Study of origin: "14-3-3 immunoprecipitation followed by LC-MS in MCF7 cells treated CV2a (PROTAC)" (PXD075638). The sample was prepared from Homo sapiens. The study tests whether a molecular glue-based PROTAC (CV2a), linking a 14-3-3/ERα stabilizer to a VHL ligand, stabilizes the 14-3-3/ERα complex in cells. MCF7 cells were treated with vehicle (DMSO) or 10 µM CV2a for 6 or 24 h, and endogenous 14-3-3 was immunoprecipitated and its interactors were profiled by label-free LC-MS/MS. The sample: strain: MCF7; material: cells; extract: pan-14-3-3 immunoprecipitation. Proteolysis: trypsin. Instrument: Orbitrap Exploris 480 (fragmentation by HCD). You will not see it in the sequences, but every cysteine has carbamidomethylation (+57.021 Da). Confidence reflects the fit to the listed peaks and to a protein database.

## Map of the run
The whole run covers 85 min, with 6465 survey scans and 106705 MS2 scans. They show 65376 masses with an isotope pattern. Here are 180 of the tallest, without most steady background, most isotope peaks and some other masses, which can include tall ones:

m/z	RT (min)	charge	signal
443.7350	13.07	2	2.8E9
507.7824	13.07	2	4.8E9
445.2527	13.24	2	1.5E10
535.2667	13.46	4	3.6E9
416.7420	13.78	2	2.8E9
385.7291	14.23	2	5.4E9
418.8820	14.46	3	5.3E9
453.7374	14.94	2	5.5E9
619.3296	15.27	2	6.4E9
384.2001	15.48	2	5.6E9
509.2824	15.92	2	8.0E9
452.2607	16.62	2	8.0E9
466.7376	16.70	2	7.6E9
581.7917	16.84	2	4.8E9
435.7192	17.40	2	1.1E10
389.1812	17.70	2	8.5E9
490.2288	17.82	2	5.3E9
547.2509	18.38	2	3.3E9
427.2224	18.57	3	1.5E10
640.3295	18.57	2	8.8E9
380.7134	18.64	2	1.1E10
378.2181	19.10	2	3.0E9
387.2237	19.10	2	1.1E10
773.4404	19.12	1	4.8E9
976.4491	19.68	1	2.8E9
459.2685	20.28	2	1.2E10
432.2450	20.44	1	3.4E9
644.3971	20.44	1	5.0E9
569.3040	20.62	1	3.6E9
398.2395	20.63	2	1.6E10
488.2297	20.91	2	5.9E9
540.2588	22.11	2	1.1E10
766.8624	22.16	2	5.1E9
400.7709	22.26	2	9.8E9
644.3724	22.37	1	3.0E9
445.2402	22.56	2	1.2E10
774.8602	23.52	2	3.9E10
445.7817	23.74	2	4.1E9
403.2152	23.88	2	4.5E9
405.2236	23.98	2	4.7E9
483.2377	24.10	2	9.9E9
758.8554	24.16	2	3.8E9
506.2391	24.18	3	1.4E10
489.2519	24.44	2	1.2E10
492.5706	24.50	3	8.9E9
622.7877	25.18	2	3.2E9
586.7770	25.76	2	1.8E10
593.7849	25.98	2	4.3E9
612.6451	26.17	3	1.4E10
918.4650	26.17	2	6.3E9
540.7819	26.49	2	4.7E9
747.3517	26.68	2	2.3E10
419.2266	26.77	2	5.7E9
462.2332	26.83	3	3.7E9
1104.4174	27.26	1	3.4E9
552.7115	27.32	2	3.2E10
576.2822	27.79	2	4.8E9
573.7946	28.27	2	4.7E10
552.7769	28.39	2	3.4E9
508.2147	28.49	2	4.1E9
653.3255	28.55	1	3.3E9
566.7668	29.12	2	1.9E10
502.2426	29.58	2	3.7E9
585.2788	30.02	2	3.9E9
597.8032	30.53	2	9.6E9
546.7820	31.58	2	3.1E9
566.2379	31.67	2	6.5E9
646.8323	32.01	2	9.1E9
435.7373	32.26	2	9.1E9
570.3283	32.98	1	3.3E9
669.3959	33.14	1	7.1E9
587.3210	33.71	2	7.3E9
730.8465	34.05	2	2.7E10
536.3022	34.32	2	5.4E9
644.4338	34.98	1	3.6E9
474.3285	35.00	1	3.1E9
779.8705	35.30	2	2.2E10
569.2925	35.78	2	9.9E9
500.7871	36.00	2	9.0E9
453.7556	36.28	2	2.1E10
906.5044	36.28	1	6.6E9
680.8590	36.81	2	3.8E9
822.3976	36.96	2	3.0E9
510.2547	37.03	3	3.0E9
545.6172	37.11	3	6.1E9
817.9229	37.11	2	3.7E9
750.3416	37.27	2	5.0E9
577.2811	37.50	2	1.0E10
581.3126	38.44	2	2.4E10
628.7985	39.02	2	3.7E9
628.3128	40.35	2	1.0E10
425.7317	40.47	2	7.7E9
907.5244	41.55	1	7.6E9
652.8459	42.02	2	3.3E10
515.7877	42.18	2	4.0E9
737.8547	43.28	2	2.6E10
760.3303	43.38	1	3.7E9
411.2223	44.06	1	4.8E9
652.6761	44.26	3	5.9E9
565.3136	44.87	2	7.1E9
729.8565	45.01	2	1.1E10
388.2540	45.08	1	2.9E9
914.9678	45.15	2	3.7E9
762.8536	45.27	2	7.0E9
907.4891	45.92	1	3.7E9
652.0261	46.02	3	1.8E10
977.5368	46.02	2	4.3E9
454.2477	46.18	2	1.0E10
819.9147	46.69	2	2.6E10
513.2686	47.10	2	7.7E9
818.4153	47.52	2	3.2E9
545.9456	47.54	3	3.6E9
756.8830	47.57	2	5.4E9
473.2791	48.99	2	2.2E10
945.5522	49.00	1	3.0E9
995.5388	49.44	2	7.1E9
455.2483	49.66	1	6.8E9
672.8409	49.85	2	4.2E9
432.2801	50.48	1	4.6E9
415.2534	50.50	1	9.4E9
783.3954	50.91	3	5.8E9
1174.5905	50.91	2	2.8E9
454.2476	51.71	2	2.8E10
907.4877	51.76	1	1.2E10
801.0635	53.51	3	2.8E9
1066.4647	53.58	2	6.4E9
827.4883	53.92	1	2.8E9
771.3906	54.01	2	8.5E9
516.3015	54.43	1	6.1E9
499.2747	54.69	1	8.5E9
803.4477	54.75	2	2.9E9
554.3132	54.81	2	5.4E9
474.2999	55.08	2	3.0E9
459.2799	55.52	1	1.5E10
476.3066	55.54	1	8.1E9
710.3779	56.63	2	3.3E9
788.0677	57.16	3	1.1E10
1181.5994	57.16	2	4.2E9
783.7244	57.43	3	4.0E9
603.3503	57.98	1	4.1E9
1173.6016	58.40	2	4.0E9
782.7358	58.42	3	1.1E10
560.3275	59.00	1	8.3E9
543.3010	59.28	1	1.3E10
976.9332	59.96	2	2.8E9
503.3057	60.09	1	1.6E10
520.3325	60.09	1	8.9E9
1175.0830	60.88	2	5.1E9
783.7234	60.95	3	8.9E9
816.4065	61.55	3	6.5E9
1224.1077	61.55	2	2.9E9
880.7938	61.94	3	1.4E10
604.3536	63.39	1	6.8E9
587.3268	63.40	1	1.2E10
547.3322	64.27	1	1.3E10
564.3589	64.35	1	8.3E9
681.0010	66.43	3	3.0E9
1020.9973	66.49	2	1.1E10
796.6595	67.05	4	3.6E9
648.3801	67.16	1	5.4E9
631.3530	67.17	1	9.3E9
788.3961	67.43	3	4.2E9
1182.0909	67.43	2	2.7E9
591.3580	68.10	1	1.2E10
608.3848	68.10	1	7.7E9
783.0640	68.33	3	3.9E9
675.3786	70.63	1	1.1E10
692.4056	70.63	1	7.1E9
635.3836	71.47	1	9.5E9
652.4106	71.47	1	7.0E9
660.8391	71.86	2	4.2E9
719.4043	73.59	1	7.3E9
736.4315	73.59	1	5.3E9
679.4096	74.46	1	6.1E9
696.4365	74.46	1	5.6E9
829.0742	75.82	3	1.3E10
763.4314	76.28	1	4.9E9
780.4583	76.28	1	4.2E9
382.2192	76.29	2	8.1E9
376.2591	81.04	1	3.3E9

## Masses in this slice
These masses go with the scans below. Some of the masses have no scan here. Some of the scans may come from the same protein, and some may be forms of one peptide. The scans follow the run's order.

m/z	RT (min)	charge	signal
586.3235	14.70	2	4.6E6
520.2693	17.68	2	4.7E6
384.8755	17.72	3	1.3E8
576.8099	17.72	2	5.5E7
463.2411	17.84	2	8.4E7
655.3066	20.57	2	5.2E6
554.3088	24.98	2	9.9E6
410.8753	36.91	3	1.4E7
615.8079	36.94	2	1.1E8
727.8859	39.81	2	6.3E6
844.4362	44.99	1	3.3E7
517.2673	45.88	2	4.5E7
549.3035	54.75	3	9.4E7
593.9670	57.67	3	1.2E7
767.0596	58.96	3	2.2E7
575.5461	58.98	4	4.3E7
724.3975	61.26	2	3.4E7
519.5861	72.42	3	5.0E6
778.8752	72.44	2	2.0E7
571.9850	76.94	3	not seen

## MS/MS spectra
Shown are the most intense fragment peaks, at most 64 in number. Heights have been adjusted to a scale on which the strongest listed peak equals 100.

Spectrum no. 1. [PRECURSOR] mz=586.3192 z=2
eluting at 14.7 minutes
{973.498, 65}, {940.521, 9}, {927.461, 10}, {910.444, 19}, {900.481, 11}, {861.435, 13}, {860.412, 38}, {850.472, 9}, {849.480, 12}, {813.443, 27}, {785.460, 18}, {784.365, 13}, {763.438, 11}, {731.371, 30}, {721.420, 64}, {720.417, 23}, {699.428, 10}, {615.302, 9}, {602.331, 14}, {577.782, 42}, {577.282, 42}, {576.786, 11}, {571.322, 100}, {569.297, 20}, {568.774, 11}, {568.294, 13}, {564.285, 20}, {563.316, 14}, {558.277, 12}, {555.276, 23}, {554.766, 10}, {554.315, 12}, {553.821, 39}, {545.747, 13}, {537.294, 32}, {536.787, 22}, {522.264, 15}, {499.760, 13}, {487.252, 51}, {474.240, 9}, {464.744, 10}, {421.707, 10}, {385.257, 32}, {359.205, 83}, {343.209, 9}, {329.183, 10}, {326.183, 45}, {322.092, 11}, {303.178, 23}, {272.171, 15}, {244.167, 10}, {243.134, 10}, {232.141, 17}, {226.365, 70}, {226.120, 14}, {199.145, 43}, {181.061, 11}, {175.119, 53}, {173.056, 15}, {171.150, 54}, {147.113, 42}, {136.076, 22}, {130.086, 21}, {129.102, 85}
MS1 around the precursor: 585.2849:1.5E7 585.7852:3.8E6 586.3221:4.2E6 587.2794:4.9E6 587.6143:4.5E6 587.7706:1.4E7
Candidate peptides:
* VVLEEKDPSR, firm, 99%
Source protein: Regulator of G-protein signaling 12 (RGS12, O14924)
Matched peaks:
359.205 → y3
973.498 → y8
171.150 → a2
175.119 → y1
487.252 → y8++
199.145 → b2
860.412 → y7
731.371 → y6
813.443 → b7
536.787 → y9++
602.331 → y5
421.707 → y7-H2O++

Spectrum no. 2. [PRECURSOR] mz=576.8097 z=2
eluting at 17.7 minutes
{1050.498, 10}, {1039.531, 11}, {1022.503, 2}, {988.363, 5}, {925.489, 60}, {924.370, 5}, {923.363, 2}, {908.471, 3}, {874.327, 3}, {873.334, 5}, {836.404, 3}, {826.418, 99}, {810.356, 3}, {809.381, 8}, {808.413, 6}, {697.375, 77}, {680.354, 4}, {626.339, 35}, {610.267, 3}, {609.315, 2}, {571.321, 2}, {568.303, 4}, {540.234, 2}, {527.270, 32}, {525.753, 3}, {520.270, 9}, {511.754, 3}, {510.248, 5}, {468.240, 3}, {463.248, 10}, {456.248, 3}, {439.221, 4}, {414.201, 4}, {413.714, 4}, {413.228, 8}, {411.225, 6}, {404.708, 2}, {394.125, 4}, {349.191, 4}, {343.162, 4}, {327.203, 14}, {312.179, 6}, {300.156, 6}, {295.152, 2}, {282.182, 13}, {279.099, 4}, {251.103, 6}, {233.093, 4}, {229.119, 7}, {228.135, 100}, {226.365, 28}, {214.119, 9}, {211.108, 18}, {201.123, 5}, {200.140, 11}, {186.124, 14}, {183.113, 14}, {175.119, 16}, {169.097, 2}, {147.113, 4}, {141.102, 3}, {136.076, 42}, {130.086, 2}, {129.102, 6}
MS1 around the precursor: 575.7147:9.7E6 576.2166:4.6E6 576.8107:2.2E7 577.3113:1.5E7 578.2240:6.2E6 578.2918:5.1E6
Candidate peptides:
* LNVEAVNTHR, firm, 99%
Source protein: 6-phosphofructo-2-kinase/fructose-2,6-bisphosphatase 2 (PFKFB2, O60825) (or a close relative)
Matched peaks:
228.135 → b2
826.418 → y7
697.375 → y6
925.489 → y8
527.270 → y4
211.108 → b2-NH3
175.119 → y1
186.124 → internal NV-CO
327.203 → b3
200.140 → a2
1039.531 → y9
463.248 → y8++
214.119 → internal NV
520.270 → y9++
413.228 → y3
229.119 → internal VE
808.413 → y7-H2O
300.156 → internal VEA
312.179 → y2
201.123 → internal VE-CO
568.303 → p-NH3++
414.201 → internal NVEA
680.354 → y6-NH3
343.162 → internal NVE
413.714 → y7++
349.191 → y6++
439.221 → b4-NH3
511.754 → y9-NH3++
456.248 → b4
1022.503 → y9-NH3
404.708 → y7-H2O++
295.152 → y2-NH3

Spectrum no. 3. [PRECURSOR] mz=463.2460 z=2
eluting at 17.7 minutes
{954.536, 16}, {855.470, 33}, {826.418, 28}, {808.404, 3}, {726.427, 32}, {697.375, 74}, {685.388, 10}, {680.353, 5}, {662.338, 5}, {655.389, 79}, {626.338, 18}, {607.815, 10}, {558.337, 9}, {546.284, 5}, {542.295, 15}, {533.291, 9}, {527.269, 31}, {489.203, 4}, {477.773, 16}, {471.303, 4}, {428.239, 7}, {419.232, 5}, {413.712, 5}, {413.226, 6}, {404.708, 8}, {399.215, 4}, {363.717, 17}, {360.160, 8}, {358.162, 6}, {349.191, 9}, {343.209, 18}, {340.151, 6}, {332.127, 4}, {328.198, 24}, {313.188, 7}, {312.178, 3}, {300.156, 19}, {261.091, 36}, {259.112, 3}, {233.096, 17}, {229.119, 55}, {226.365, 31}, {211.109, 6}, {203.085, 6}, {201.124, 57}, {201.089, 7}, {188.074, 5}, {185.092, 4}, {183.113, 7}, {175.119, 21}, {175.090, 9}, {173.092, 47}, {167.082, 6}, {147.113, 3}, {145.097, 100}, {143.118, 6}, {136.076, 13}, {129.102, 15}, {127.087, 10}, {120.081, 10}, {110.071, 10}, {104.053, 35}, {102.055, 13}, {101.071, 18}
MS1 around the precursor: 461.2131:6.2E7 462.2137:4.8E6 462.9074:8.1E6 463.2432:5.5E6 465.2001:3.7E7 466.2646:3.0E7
Relative to scan 2, the neutral mass is about 227.13 Da lighter. The peaks in common include scan 2's y1, y2, y3, y4, y6, y6++, y7 and y7++. Shifted by that mass: that scan's b4 to 229.119 (b2 here).
Candidate peptides:
* VEAVNTHR, firm, 99%
Source protein: 6-phosphofructo-2-kinase/fructose-2,6-bisphosphatase 2 (PFKFB2, O60825) (or a close relative)
Matched peaks:
697.375 → y6
201.124 → a2
229.119 → b2
527.269 → y4
826.418 → y7
175.119 → y1
300.156 → b3
626.338 → y5
102.055 → Imm-E
110.071 → Imm-H
349.191 → y6++
404.708 → y7-H2O++
211.109 → b2-H2O
413.226 → y3
413.712 → y7++
680.353 → y6-NH3
808.404 → y7-H2O
312.178 → y2

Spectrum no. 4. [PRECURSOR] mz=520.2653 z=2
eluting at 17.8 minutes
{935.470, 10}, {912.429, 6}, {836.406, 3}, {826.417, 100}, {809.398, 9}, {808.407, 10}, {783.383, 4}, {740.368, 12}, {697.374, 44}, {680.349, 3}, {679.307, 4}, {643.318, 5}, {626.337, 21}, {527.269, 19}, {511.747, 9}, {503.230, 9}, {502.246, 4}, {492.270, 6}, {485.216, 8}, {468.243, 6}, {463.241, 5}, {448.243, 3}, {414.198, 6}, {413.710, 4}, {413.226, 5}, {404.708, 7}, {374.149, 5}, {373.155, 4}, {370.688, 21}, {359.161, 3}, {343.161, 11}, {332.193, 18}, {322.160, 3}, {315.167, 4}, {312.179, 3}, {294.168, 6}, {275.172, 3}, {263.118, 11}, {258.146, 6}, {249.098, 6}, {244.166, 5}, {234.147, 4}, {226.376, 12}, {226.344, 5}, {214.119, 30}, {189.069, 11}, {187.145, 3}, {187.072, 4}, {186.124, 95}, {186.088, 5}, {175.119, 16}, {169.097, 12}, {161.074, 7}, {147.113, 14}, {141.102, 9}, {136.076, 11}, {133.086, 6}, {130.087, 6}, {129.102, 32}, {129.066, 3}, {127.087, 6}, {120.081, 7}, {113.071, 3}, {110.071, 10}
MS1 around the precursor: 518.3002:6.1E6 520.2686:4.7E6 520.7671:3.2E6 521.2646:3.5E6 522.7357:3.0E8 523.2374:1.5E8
Relative to scan 2, this peptide measures about 113.09 Da lighter. The peaks in common include scan 2's y1, y2, y3, y4, y6, y7 and y7++. Moved by the same mass: that scan's b3 to 214.119 (b2 here), b4 to 343.161 (b3 here).
Candidate peptides:
* NVEAVNTHR, firm, 99%
Source protein: 6-phosphofructo-2-kinase/fructose-2,6-bisphosphatase 2 (PFKFB2, O60825) (or a close relative)
Matched peaks:
826.417 → y7
186.124 → a2
697.374 → y6
214.119 → b2
626.337 → y5
527.269 → y4
175.119 → y1
343.161 → b3
808.407 → y7-H2O
110.071 → Imm-H
809.398 → y7-NH3
404.708 → y7-H2O++
294.168 → y2-H2O
414.198 → b4
413.226 → y3
315.167 → a3
413.710 → y7++
312.179 → y2
680.349 → y6-NH3

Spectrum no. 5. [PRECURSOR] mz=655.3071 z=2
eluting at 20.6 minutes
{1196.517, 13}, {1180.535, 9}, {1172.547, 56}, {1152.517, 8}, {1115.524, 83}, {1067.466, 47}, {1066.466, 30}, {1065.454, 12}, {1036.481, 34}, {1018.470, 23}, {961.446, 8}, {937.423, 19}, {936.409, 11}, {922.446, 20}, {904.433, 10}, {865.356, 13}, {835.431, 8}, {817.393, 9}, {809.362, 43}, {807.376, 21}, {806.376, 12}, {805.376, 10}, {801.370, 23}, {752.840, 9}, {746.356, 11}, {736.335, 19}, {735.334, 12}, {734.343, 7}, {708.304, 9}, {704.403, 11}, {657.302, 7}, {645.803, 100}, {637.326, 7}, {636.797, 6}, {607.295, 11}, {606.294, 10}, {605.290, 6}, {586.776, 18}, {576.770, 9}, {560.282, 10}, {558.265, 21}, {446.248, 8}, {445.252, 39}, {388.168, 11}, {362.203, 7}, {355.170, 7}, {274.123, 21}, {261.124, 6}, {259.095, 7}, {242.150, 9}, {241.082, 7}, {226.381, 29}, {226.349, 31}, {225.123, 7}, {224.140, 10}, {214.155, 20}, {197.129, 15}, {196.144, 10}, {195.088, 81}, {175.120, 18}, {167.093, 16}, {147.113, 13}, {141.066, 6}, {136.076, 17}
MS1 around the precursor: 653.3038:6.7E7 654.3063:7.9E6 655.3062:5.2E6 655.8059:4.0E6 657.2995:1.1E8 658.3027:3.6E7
Candidate peptides:
* HGPGGSAWDGVGGR, firm, 99%
Source protein: Regulator of G-protein signaling 12 (RGS12, O14924)
Matched peaks:
1115.524 → y12
195.088 → b2
1172.547 → y13
445.252 → y5
1018.470 → y11
558.265 → y12++
175.120 → y1
586.776 → y13++
167.093 → a2
865.356 → b9
388.168 → b5-H2O
746.356 → y7
560.282 → y6
904.433 → y9
817.393 → y8
961.446 → y10

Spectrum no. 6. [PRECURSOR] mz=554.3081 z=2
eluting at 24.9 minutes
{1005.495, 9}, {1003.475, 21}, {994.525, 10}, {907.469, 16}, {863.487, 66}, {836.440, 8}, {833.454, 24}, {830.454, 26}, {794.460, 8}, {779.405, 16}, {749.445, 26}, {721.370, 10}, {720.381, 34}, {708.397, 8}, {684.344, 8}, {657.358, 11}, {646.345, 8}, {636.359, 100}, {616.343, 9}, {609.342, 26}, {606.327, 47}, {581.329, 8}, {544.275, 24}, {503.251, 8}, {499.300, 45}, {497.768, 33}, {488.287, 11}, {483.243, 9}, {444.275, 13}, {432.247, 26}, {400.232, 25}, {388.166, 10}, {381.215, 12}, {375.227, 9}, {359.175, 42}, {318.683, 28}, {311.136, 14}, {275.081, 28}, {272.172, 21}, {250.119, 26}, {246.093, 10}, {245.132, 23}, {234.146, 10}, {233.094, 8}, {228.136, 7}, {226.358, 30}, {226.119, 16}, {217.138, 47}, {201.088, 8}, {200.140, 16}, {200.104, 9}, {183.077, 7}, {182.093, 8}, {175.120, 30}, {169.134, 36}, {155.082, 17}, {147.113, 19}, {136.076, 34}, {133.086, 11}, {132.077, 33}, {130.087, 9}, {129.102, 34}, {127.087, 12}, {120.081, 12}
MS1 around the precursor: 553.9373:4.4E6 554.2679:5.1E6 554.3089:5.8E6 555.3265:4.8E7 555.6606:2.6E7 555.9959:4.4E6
Candidate peptides:
* LMNIHVQPR, firm, 99%
Source protein: 6-phosphofructo-2-kinase/fructose-2,6-bisphosphatase 2 (PFKFB2, O60825) (or a close relative)
Matched peaks:
636.359 → y5
863.487 → y7
217.138 → a2
499.300 → y4
359.175 → b3
497.768 → y8++
175.120 → y1
318.683 → y5++
749.445 → y6
432.247 → y7++
400.232 → y3
245.132 → b2
272.172 → y2
226.119 → internal QP
200.140 → internal NI-CO
246.093 → internal MN
994.525 → y8
375.227 → y6++
836.440 → b7
228.136 → internal NI

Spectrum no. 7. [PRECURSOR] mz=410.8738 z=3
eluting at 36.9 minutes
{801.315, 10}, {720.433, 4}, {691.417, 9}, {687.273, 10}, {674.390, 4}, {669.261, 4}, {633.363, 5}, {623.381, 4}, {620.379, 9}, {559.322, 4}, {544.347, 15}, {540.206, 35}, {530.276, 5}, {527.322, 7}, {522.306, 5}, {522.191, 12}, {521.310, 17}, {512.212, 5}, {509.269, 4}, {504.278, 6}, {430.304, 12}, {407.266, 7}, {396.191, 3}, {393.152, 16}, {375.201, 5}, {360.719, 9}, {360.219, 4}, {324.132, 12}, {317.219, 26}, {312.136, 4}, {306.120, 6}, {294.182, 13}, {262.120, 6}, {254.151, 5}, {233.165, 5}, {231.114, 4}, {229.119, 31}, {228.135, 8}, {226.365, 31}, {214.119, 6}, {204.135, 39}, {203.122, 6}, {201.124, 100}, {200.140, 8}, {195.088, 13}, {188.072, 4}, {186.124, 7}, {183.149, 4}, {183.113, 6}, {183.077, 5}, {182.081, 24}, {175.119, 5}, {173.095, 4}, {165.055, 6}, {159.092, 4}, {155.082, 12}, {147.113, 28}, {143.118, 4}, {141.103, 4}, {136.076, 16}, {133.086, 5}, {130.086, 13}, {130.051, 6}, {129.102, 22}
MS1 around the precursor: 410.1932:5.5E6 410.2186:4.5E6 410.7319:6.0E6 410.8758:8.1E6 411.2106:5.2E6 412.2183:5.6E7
Candidate peptides:
* HGESEFNLLGK, firm, 99%
Source protein: 6-phosphofructo-2-kinase/fructose-2,6-bisphosphatase 2 (PFKFB2, O60825)
Matched peaks:
204.135 → y2
540.206 → b5
147.113 → y1
317.219 → y3
129.102 → y1-H2O
393.152 → b4-H2O
544.347 → y5
130.086 → y1-NH3
195.088 → b2
522.191 → b5-H2O
430.304 → y4
324.132 → b3
801.315 → b7
687.273 → b6
691.417 → y6
527.322 → y5-NH3
186.124 → y2-H2O
306.120 → b3-H2O
512.212 → a5
375.201 → internal FNL
669.261 → b6-H2O
674.390 → y6-NH3

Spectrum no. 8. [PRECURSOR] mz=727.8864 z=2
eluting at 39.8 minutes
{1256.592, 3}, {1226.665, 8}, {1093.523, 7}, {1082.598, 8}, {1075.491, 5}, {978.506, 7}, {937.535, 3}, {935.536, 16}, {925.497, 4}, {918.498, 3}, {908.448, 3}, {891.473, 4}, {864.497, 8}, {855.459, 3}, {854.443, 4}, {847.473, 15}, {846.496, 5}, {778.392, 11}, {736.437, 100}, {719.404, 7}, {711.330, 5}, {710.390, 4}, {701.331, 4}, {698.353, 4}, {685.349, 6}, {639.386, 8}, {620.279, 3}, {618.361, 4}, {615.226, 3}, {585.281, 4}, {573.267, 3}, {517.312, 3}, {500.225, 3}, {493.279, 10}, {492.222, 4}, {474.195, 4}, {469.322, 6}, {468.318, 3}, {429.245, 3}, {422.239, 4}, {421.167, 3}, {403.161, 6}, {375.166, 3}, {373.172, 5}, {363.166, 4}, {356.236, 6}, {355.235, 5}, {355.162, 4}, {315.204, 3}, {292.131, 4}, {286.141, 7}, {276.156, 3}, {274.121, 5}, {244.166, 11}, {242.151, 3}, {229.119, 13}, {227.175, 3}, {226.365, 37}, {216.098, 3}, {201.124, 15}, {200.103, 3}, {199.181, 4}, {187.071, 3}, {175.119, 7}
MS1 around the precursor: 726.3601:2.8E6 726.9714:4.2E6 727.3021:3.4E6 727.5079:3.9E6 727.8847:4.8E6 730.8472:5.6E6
Candidate peptides:
* VEGSFAQPPLNAPK, firm, 99%
Source protein: Regulator of G-protein signaling 12 (RGS12, O14924)
Matched peaks:
736.437 → y7
935.536 → y9
847.473 → y8-NH3
201.124 → a2
229.119 → b2
244.166 → y2
493.279 → internal PPLNA
1226.665 → y12
864.497 → y8
1082.598 → y10
639.386 → y6
719.404 → y7-NH3
286.141 → b3
274.121 → internal GSF-H2O
373.172 → b4
292.131 → internal GSF
363.166 → internal GSFA
355.162 → b4-H2O
701.331 → b7-H2O
422.239 → internal PPLN
200.103 → internal AQ
573.267 → b6-H2O
429.245 → y4
187.071 → internal EG
315.204 → y3
918.498 → y9-NH3

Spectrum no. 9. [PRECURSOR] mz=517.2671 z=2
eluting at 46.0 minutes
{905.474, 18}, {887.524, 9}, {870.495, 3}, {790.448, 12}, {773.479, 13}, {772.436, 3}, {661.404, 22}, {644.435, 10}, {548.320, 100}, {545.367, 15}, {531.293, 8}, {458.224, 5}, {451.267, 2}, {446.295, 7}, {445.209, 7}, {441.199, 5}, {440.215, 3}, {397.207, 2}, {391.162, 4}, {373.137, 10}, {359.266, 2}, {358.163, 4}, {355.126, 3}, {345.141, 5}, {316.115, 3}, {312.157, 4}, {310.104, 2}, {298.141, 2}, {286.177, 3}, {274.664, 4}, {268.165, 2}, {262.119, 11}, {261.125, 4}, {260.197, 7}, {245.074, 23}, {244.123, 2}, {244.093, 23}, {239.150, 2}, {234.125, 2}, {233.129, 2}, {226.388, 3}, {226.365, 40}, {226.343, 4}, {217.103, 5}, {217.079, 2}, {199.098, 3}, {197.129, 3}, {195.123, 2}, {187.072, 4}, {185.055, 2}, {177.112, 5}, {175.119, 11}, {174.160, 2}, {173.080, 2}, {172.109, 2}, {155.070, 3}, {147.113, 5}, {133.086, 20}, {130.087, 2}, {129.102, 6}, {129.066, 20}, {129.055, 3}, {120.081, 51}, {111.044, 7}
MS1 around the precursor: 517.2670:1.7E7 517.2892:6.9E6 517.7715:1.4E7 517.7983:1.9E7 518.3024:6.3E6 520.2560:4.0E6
Candidate peptides:
* GADELPYLR, good, 90%
Source protein: 6-phosphofructo-2-kinase/fructose-2,6-bisphosphatase 2 (PFKFB2, O60825)
Matched peaks:
548.320 → y4
244.093 → b3
661.404 → y5
129.066 → b2
905.474 → y7
790.448 → y6
175.119 → y1
373.137 → b4
531.293 → y4-NH3
345.141 → a4
187.072 → internal AD
261.125 → internal PY
274.664 → y4++
358.163 → internal DEL
355.126 → b4-H2O
316.115 → internal ADE
772.436 → y6-H2O
451.267 → y3
233.129 → internal PY-CO
Probably co-isolated: FNEVVSVLK, charge 2, m/z 517.80; its peaks: y1 147.113, y2 260.197, b2 262.119, y3 359.266, b3 391.162, y4 446.295, y5 545.367, y6 644.435, y7 773.479, y8 887.524

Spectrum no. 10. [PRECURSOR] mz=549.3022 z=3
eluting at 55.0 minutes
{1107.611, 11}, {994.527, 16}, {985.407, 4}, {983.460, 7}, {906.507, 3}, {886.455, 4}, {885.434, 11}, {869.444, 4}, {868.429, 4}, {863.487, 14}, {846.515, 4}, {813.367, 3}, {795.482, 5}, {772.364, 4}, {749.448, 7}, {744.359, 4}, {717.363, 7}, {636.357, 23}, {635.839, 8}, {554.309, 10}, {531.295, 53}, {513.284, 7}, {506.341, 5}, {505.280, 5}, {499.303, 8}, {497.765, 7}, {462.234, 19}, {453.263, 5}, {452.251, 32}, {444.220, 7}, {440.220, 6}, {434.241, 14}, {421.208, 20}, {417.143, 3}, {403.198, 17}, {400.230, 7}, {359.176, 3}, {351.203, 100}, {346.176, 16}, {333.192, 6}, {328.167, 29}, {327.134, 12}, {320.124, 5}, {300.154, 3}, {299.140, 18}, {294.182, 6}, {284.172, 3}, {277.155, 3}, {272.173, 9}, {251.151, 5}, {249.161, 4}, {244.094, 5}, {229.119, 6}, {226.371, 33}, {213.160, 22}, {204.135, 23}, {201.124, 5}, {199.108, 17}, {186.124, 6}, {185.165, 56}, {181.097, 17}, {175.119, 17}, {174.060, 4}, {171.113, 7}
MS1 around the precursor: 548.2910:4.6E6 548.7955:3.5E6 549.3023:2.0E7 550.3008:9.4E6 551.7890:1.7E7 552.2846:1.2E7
Compared with scan 6, this peptide measures about 538.28 Da heavier. Recurring here: scan 6's y2, y3, y4, y5, y6, y7, y8 and y8++.
Candidate peptides:
* IVYYLMNIHVQPR, firm, 99%
Source protein: 6-phosphofructo-2-kinase/fructose-2,6-bisphosphatase 2 (PFKFB2, O60825) (or a close relative)
Matched peaks:
185.165 → a2
636.357 → y5
213.160 → b2
175.119 → y1
994.527 → y8
863.487 → y7
1107.611 → y9
554.309 → y9++
272.173 → y2
499.303 → y4
635.839 → y10++
749.448 → y6
400.230 → y3
497.765 → y8++
717.363 → y11++
440.220 → internal YYL
359.176 → internal LMN

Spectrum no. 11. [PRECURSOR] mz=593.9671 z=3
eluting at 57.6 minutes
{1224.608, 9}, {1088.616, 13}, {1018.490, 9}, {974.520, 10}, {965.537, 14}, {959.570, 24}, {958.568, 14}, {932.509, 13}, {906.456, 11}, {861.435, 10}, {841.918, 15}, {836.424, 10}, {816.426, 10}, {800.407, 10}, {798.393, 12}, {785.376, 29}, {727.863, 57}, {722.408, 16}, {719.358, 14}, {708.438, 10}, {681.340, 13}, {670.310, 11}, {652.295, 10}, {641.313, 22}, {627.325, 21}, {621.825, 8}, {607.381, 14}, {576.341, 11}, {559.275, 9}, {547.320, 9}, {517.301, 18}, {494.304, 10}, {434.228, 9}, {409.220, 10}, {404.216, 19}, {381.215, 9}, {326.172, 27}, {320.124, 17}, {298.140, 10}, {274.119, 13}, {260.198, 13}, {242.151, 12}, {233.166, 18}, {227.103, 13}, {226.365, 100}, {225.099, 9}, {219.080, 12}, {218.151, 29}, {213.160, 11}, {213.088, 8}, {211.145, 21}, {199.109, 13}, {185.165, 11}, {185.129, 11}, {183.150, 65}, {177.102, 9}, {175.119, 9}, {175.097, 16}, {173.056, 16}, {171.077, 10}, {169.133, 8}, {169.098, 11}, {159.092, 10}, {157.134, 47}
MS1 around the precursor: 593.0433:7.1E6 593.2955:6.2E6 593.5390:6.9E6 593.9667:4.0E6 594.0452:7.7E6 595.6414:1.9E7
Candidate peptides:
* PLDPDNYDKDLSFIK, firm, 99%
Source protein: 6-phosphofructo-2-kinase/fructose-2,6-bisphosphatase 2 (PFKFB2, O60825)
Matched peaks:
183.150 → a2
727.863 → y12++
785.376 → y13++
326.172 → b3
211.145 → b2
722.408 → y6
841.918 → y14++
607.381 → y5
719.358 → y12-NH3++
965.537 → y8
260.198 → y2
494.304 → y4
652.295 → b6
621.825 → y10++

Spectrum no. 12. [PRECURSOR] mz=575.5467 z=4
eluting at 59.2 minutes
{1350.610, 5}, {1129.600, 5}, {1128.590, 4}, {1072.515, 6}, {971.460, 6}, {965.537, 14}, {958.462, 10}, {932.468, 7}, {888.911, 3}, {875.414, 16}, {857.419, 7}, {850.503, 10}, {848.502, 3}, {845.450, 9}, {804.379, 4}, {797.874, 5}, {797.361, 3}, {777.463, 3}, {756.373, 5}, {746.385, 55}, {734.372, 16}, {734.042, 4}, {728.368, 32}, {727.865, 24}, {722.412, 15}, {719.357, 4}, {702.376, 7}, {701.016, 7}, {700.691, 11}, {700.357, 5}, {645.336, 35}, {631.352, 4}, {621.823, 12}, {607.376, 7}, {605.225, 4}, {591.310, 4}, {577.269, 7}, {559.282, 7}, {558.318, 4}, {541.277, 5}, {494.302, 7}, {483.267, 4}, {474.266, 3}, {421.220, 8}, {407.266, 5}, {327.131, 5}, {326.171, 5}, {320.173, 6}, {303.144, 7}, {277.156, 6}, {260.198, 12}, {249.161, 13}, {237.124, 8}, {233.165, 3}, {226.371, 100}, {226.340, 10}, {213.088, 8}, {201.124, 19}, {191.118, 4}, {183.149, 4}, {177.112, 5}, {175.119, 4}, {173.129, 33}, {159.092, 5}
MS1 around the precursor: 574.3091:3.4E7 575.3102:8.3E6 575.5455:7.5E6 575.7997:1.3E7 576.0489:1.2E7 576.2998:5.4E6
Relative to scan 11, this peptide measures about 519.28 Da heavier. Shared peaks include scan 11's y2, y4, y5, y6, y8, y10++ and y12++. Moved by the same mass: that scan's b3 to 845.450 (b7 here).
Candidate peptides:
* VTYRPLDPDNYDKDLSFIK, firm, 99%
Source protein: 6-phosphofructo-2-kinase/fructose-2,6-bisphosphatase 2 (PFKFB2, O60825)
Matched peaks:
173.129 → a2
728.368 → y12++ iso1
727.865 → y12++
201.124 → b2
722.412 → y6
965.537 → y8
260.198 → y2
621.823 → y10++
700.691 → y17+++ iso1
850.503 → y7
845.450 → b7
421.220 → internal TYR
607.376 → y5
494.302 → y4
327.131 → internal PDN
700.357 → y17+++
407.266 → y3
1129.600 → y9 iso1
326.171 → internal PLD
483.267 → y8++
734.042 → y18+++
719.357 → y12-NH3++
1128.590 → y9
605.225 → internal PDNYD
474.266 → y8-H2O++

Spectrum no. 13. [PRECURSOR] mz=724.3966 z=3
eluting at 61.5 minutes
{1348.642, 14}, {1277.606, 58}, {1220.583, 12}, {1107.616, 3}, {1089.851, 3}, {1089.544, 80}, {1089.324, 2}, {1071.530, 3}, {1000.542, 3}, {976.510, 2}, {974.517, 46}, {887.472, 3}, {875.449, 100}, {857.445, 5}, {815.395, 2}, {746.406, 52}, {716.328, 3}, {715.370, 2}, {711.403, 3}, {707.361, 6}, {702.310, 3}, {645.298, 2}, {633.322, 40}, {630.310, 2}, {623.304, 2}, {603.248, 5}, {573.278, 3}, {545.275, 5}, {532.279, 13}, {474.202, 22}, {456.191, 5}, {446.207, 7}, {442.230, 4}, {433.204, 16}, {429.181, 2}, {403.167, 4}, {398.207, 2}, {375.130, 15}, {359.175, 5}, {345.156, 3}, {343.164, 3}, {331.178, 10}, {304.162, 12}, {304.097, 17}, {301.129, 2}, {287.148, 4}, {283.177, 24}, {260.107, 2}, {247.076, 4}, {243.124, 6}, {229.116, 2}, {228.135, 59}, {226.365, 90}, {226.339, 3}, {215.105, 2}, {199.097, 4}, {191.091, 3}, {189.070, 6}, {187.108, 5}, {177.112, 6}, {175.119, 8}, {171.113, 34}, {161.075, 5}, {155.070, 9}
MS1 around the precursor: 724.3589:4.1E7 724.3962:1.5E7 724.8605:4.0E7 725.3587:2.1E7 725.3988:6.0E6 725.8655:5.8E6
Candidate peptides: unknown
Seems to contain ions of: VAGMDVELTVEER, charge 2, m/z 724.36; its peaks: b2 171.113, y1 175.119, b3 228.135, y2 304.162, b4 359.175, y3 433.204, b5 474.202, y5 633.322, b7 702.310, y6 746.406, b8 815.395, y7 875.449, y8 974.517, y9 1089.544, y10 1220.583, y11 1277.606, y12 1348.642

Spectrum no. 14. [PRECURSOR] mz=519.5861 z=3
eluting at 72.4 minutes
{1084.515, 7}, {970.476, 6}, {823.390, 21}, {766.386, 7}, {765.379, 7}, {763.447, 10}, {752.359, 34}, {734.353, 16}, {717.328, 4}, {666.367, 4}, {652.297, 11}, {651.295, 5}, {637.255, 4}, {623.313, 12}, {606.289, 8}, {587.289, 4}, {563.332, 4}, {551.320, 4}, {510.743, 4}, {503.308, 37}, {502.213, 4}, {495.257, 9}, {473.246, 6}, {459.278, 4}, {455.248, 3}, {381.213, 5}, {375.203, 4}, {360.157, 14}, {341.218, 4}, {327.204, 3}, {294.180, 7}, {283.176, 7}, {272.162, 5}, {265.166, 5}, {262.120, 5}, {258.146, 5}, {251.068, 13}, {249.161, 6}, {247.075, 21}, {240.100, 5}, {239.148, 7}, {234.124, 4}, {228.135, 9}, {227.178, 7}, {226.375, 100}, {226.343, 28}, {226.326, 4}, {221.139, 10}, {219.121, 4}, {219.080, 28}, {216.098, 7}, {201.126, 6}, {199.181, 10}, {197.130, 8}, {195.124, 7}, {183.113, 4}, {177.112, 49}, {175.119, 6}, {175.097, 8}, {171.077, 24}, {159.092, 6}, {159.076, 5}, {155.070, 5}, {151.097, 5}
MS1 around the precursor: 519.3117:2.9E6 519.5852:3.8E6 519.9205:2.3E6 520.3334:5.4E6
Candidate peptides:
* DMILNFAEQNSFK, firm, 99%
Source protein: 6-phosphofructo-2-kinase/fructose-2,6-bisphosphatase 2 (PFKFB2, O60825)
Matched peaks:
752.359 → y6
219.080 → a2
823.390 → y7
247.075 → b2
734.353 → b6
360.157 → b3
623.313 → y5
495.257 → y4
606.289 → y5-NH3
294.180 → y2
1084.515 → y9
970.476 → y8
473.246 → b4
381.213 → y3
717.328 → b6-NH3
587.289 → b5
341.218 → internal ILN
375.203 → internal LNF

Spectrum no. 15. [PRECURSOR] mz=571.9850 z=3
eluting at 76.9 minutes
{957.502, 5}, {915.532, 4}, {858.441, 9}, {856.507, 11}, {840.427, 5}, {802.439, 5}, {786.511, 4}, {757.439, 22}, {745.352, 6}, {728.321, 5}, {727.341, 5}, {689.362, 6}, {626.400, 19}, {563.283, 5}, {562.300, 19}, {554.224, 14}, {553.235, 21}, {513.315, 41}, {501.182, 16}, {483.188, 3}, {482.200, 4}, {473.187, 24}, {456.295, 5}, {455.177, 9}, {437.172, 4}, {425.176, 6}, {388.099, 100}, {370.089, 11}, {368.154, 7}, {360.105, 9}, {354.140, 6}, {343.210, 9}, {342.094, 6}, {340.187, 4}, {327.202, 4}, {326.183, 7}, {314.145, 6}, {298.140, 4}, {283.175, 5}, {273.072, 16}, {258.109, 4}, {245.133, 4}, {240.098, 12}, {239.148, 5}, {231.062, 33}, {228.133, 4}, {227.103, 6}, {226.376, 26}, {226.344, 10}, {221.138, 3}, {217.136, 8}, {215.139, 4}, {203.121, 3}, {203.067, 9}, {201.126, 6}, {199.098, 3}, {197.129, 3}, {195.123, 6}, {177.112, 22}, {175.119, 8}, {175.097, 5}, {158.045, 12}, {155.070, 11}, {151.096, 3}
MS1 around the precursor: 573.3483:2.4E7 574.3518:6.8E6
Candidate peptides:
* MTNSPTLIVMIGLPAR, firm, 99%
Source protein: 6-phosphofructo-2-kinase/fructose-2,6-bisphosphatase 2 (PFKFB2, O60825)
Matched peaks:
513.315 → y5
757.439 → y7
626.400 → y6
856.507 → y8
343.210 → y3
858.441 → b8
175.119 → y1
326.183 → y3-NH3
745.352 → b7
840.427 → b8-H2O
957.502 → b9
727.341 → b7-H2O
456.295 → y4

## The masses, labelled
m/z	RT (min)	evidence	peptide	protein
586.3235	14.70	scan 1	VVLEEKDPSR	RGS12
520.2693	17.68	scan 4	NVEAVNTHR	PFKFB2 (or a close relative)
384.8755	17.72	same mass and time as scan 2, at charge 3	LNVEAVNTHR	PFKFB2 (or a close relative)
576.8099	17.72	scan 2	LNVEAVNTHR	PFKFB2 (or a close relative)
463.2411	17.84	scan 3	VEAVNTHR	PFKFB2 (or a close relative)
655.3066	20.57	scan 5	HGPGGSAWDGVGGR	RGS12
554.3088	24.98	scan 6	LMNIHVQPR	PFKFB2 (or a close relative)
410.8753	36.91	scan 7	HGESEFNLLGK	PFKFB2
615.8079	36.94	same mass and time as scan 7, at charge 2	HGESEFNLLGK	PFKFB2
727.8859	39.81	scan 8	VEGSFAQPPLNAPK	RGS12
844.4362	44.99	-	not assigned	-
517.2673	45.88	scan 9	GADELPYLR	PFKFB2
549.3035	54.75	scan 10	IVYYLMNIHVQPR	PFKFB2 (or a close relative)
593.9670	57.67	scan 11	PLDPDNYDKDLSFIK	PFKFB2
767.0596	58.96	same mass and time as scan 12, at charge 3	VTYRPLDPDNYDKDLSFIK	PFKFB2
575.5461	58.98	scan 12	VTYRPLDPDNYDKDLSFIK	PFKFB2
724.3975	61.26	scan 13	not assigned	-
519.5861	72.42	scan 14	DMILNFAEQNSFK	PFKFB2
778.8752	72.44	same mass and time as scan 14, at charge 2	DMILNFAEQNSFK	PFKFB2
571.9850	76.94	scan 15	MTNSPTLIVMIGLPAR	PFKFB2

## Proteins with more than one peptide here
- Scans 1, 5 and 8: 3 peptides of Regulator of G-protein signaling 12 (RGS12, O14924). These scans cover residues 450-463, 586-599 and 1099-1108 of its 1447 residues.
- Scans 2, 3, 4, 6, 7, 9, 10, 11, 12, 14 and 15: 11 peptides of 6-phosphofructo-2-kinase/fructose-2,6-bisphosphatase 2 (PFKFB2, O60825). These scans cover residues 34-49, 138-150, 199-217, 238-250, 257-267, 406-414 and 437-446 of its 505 residues. 5 of the peptides could also come from a close relative.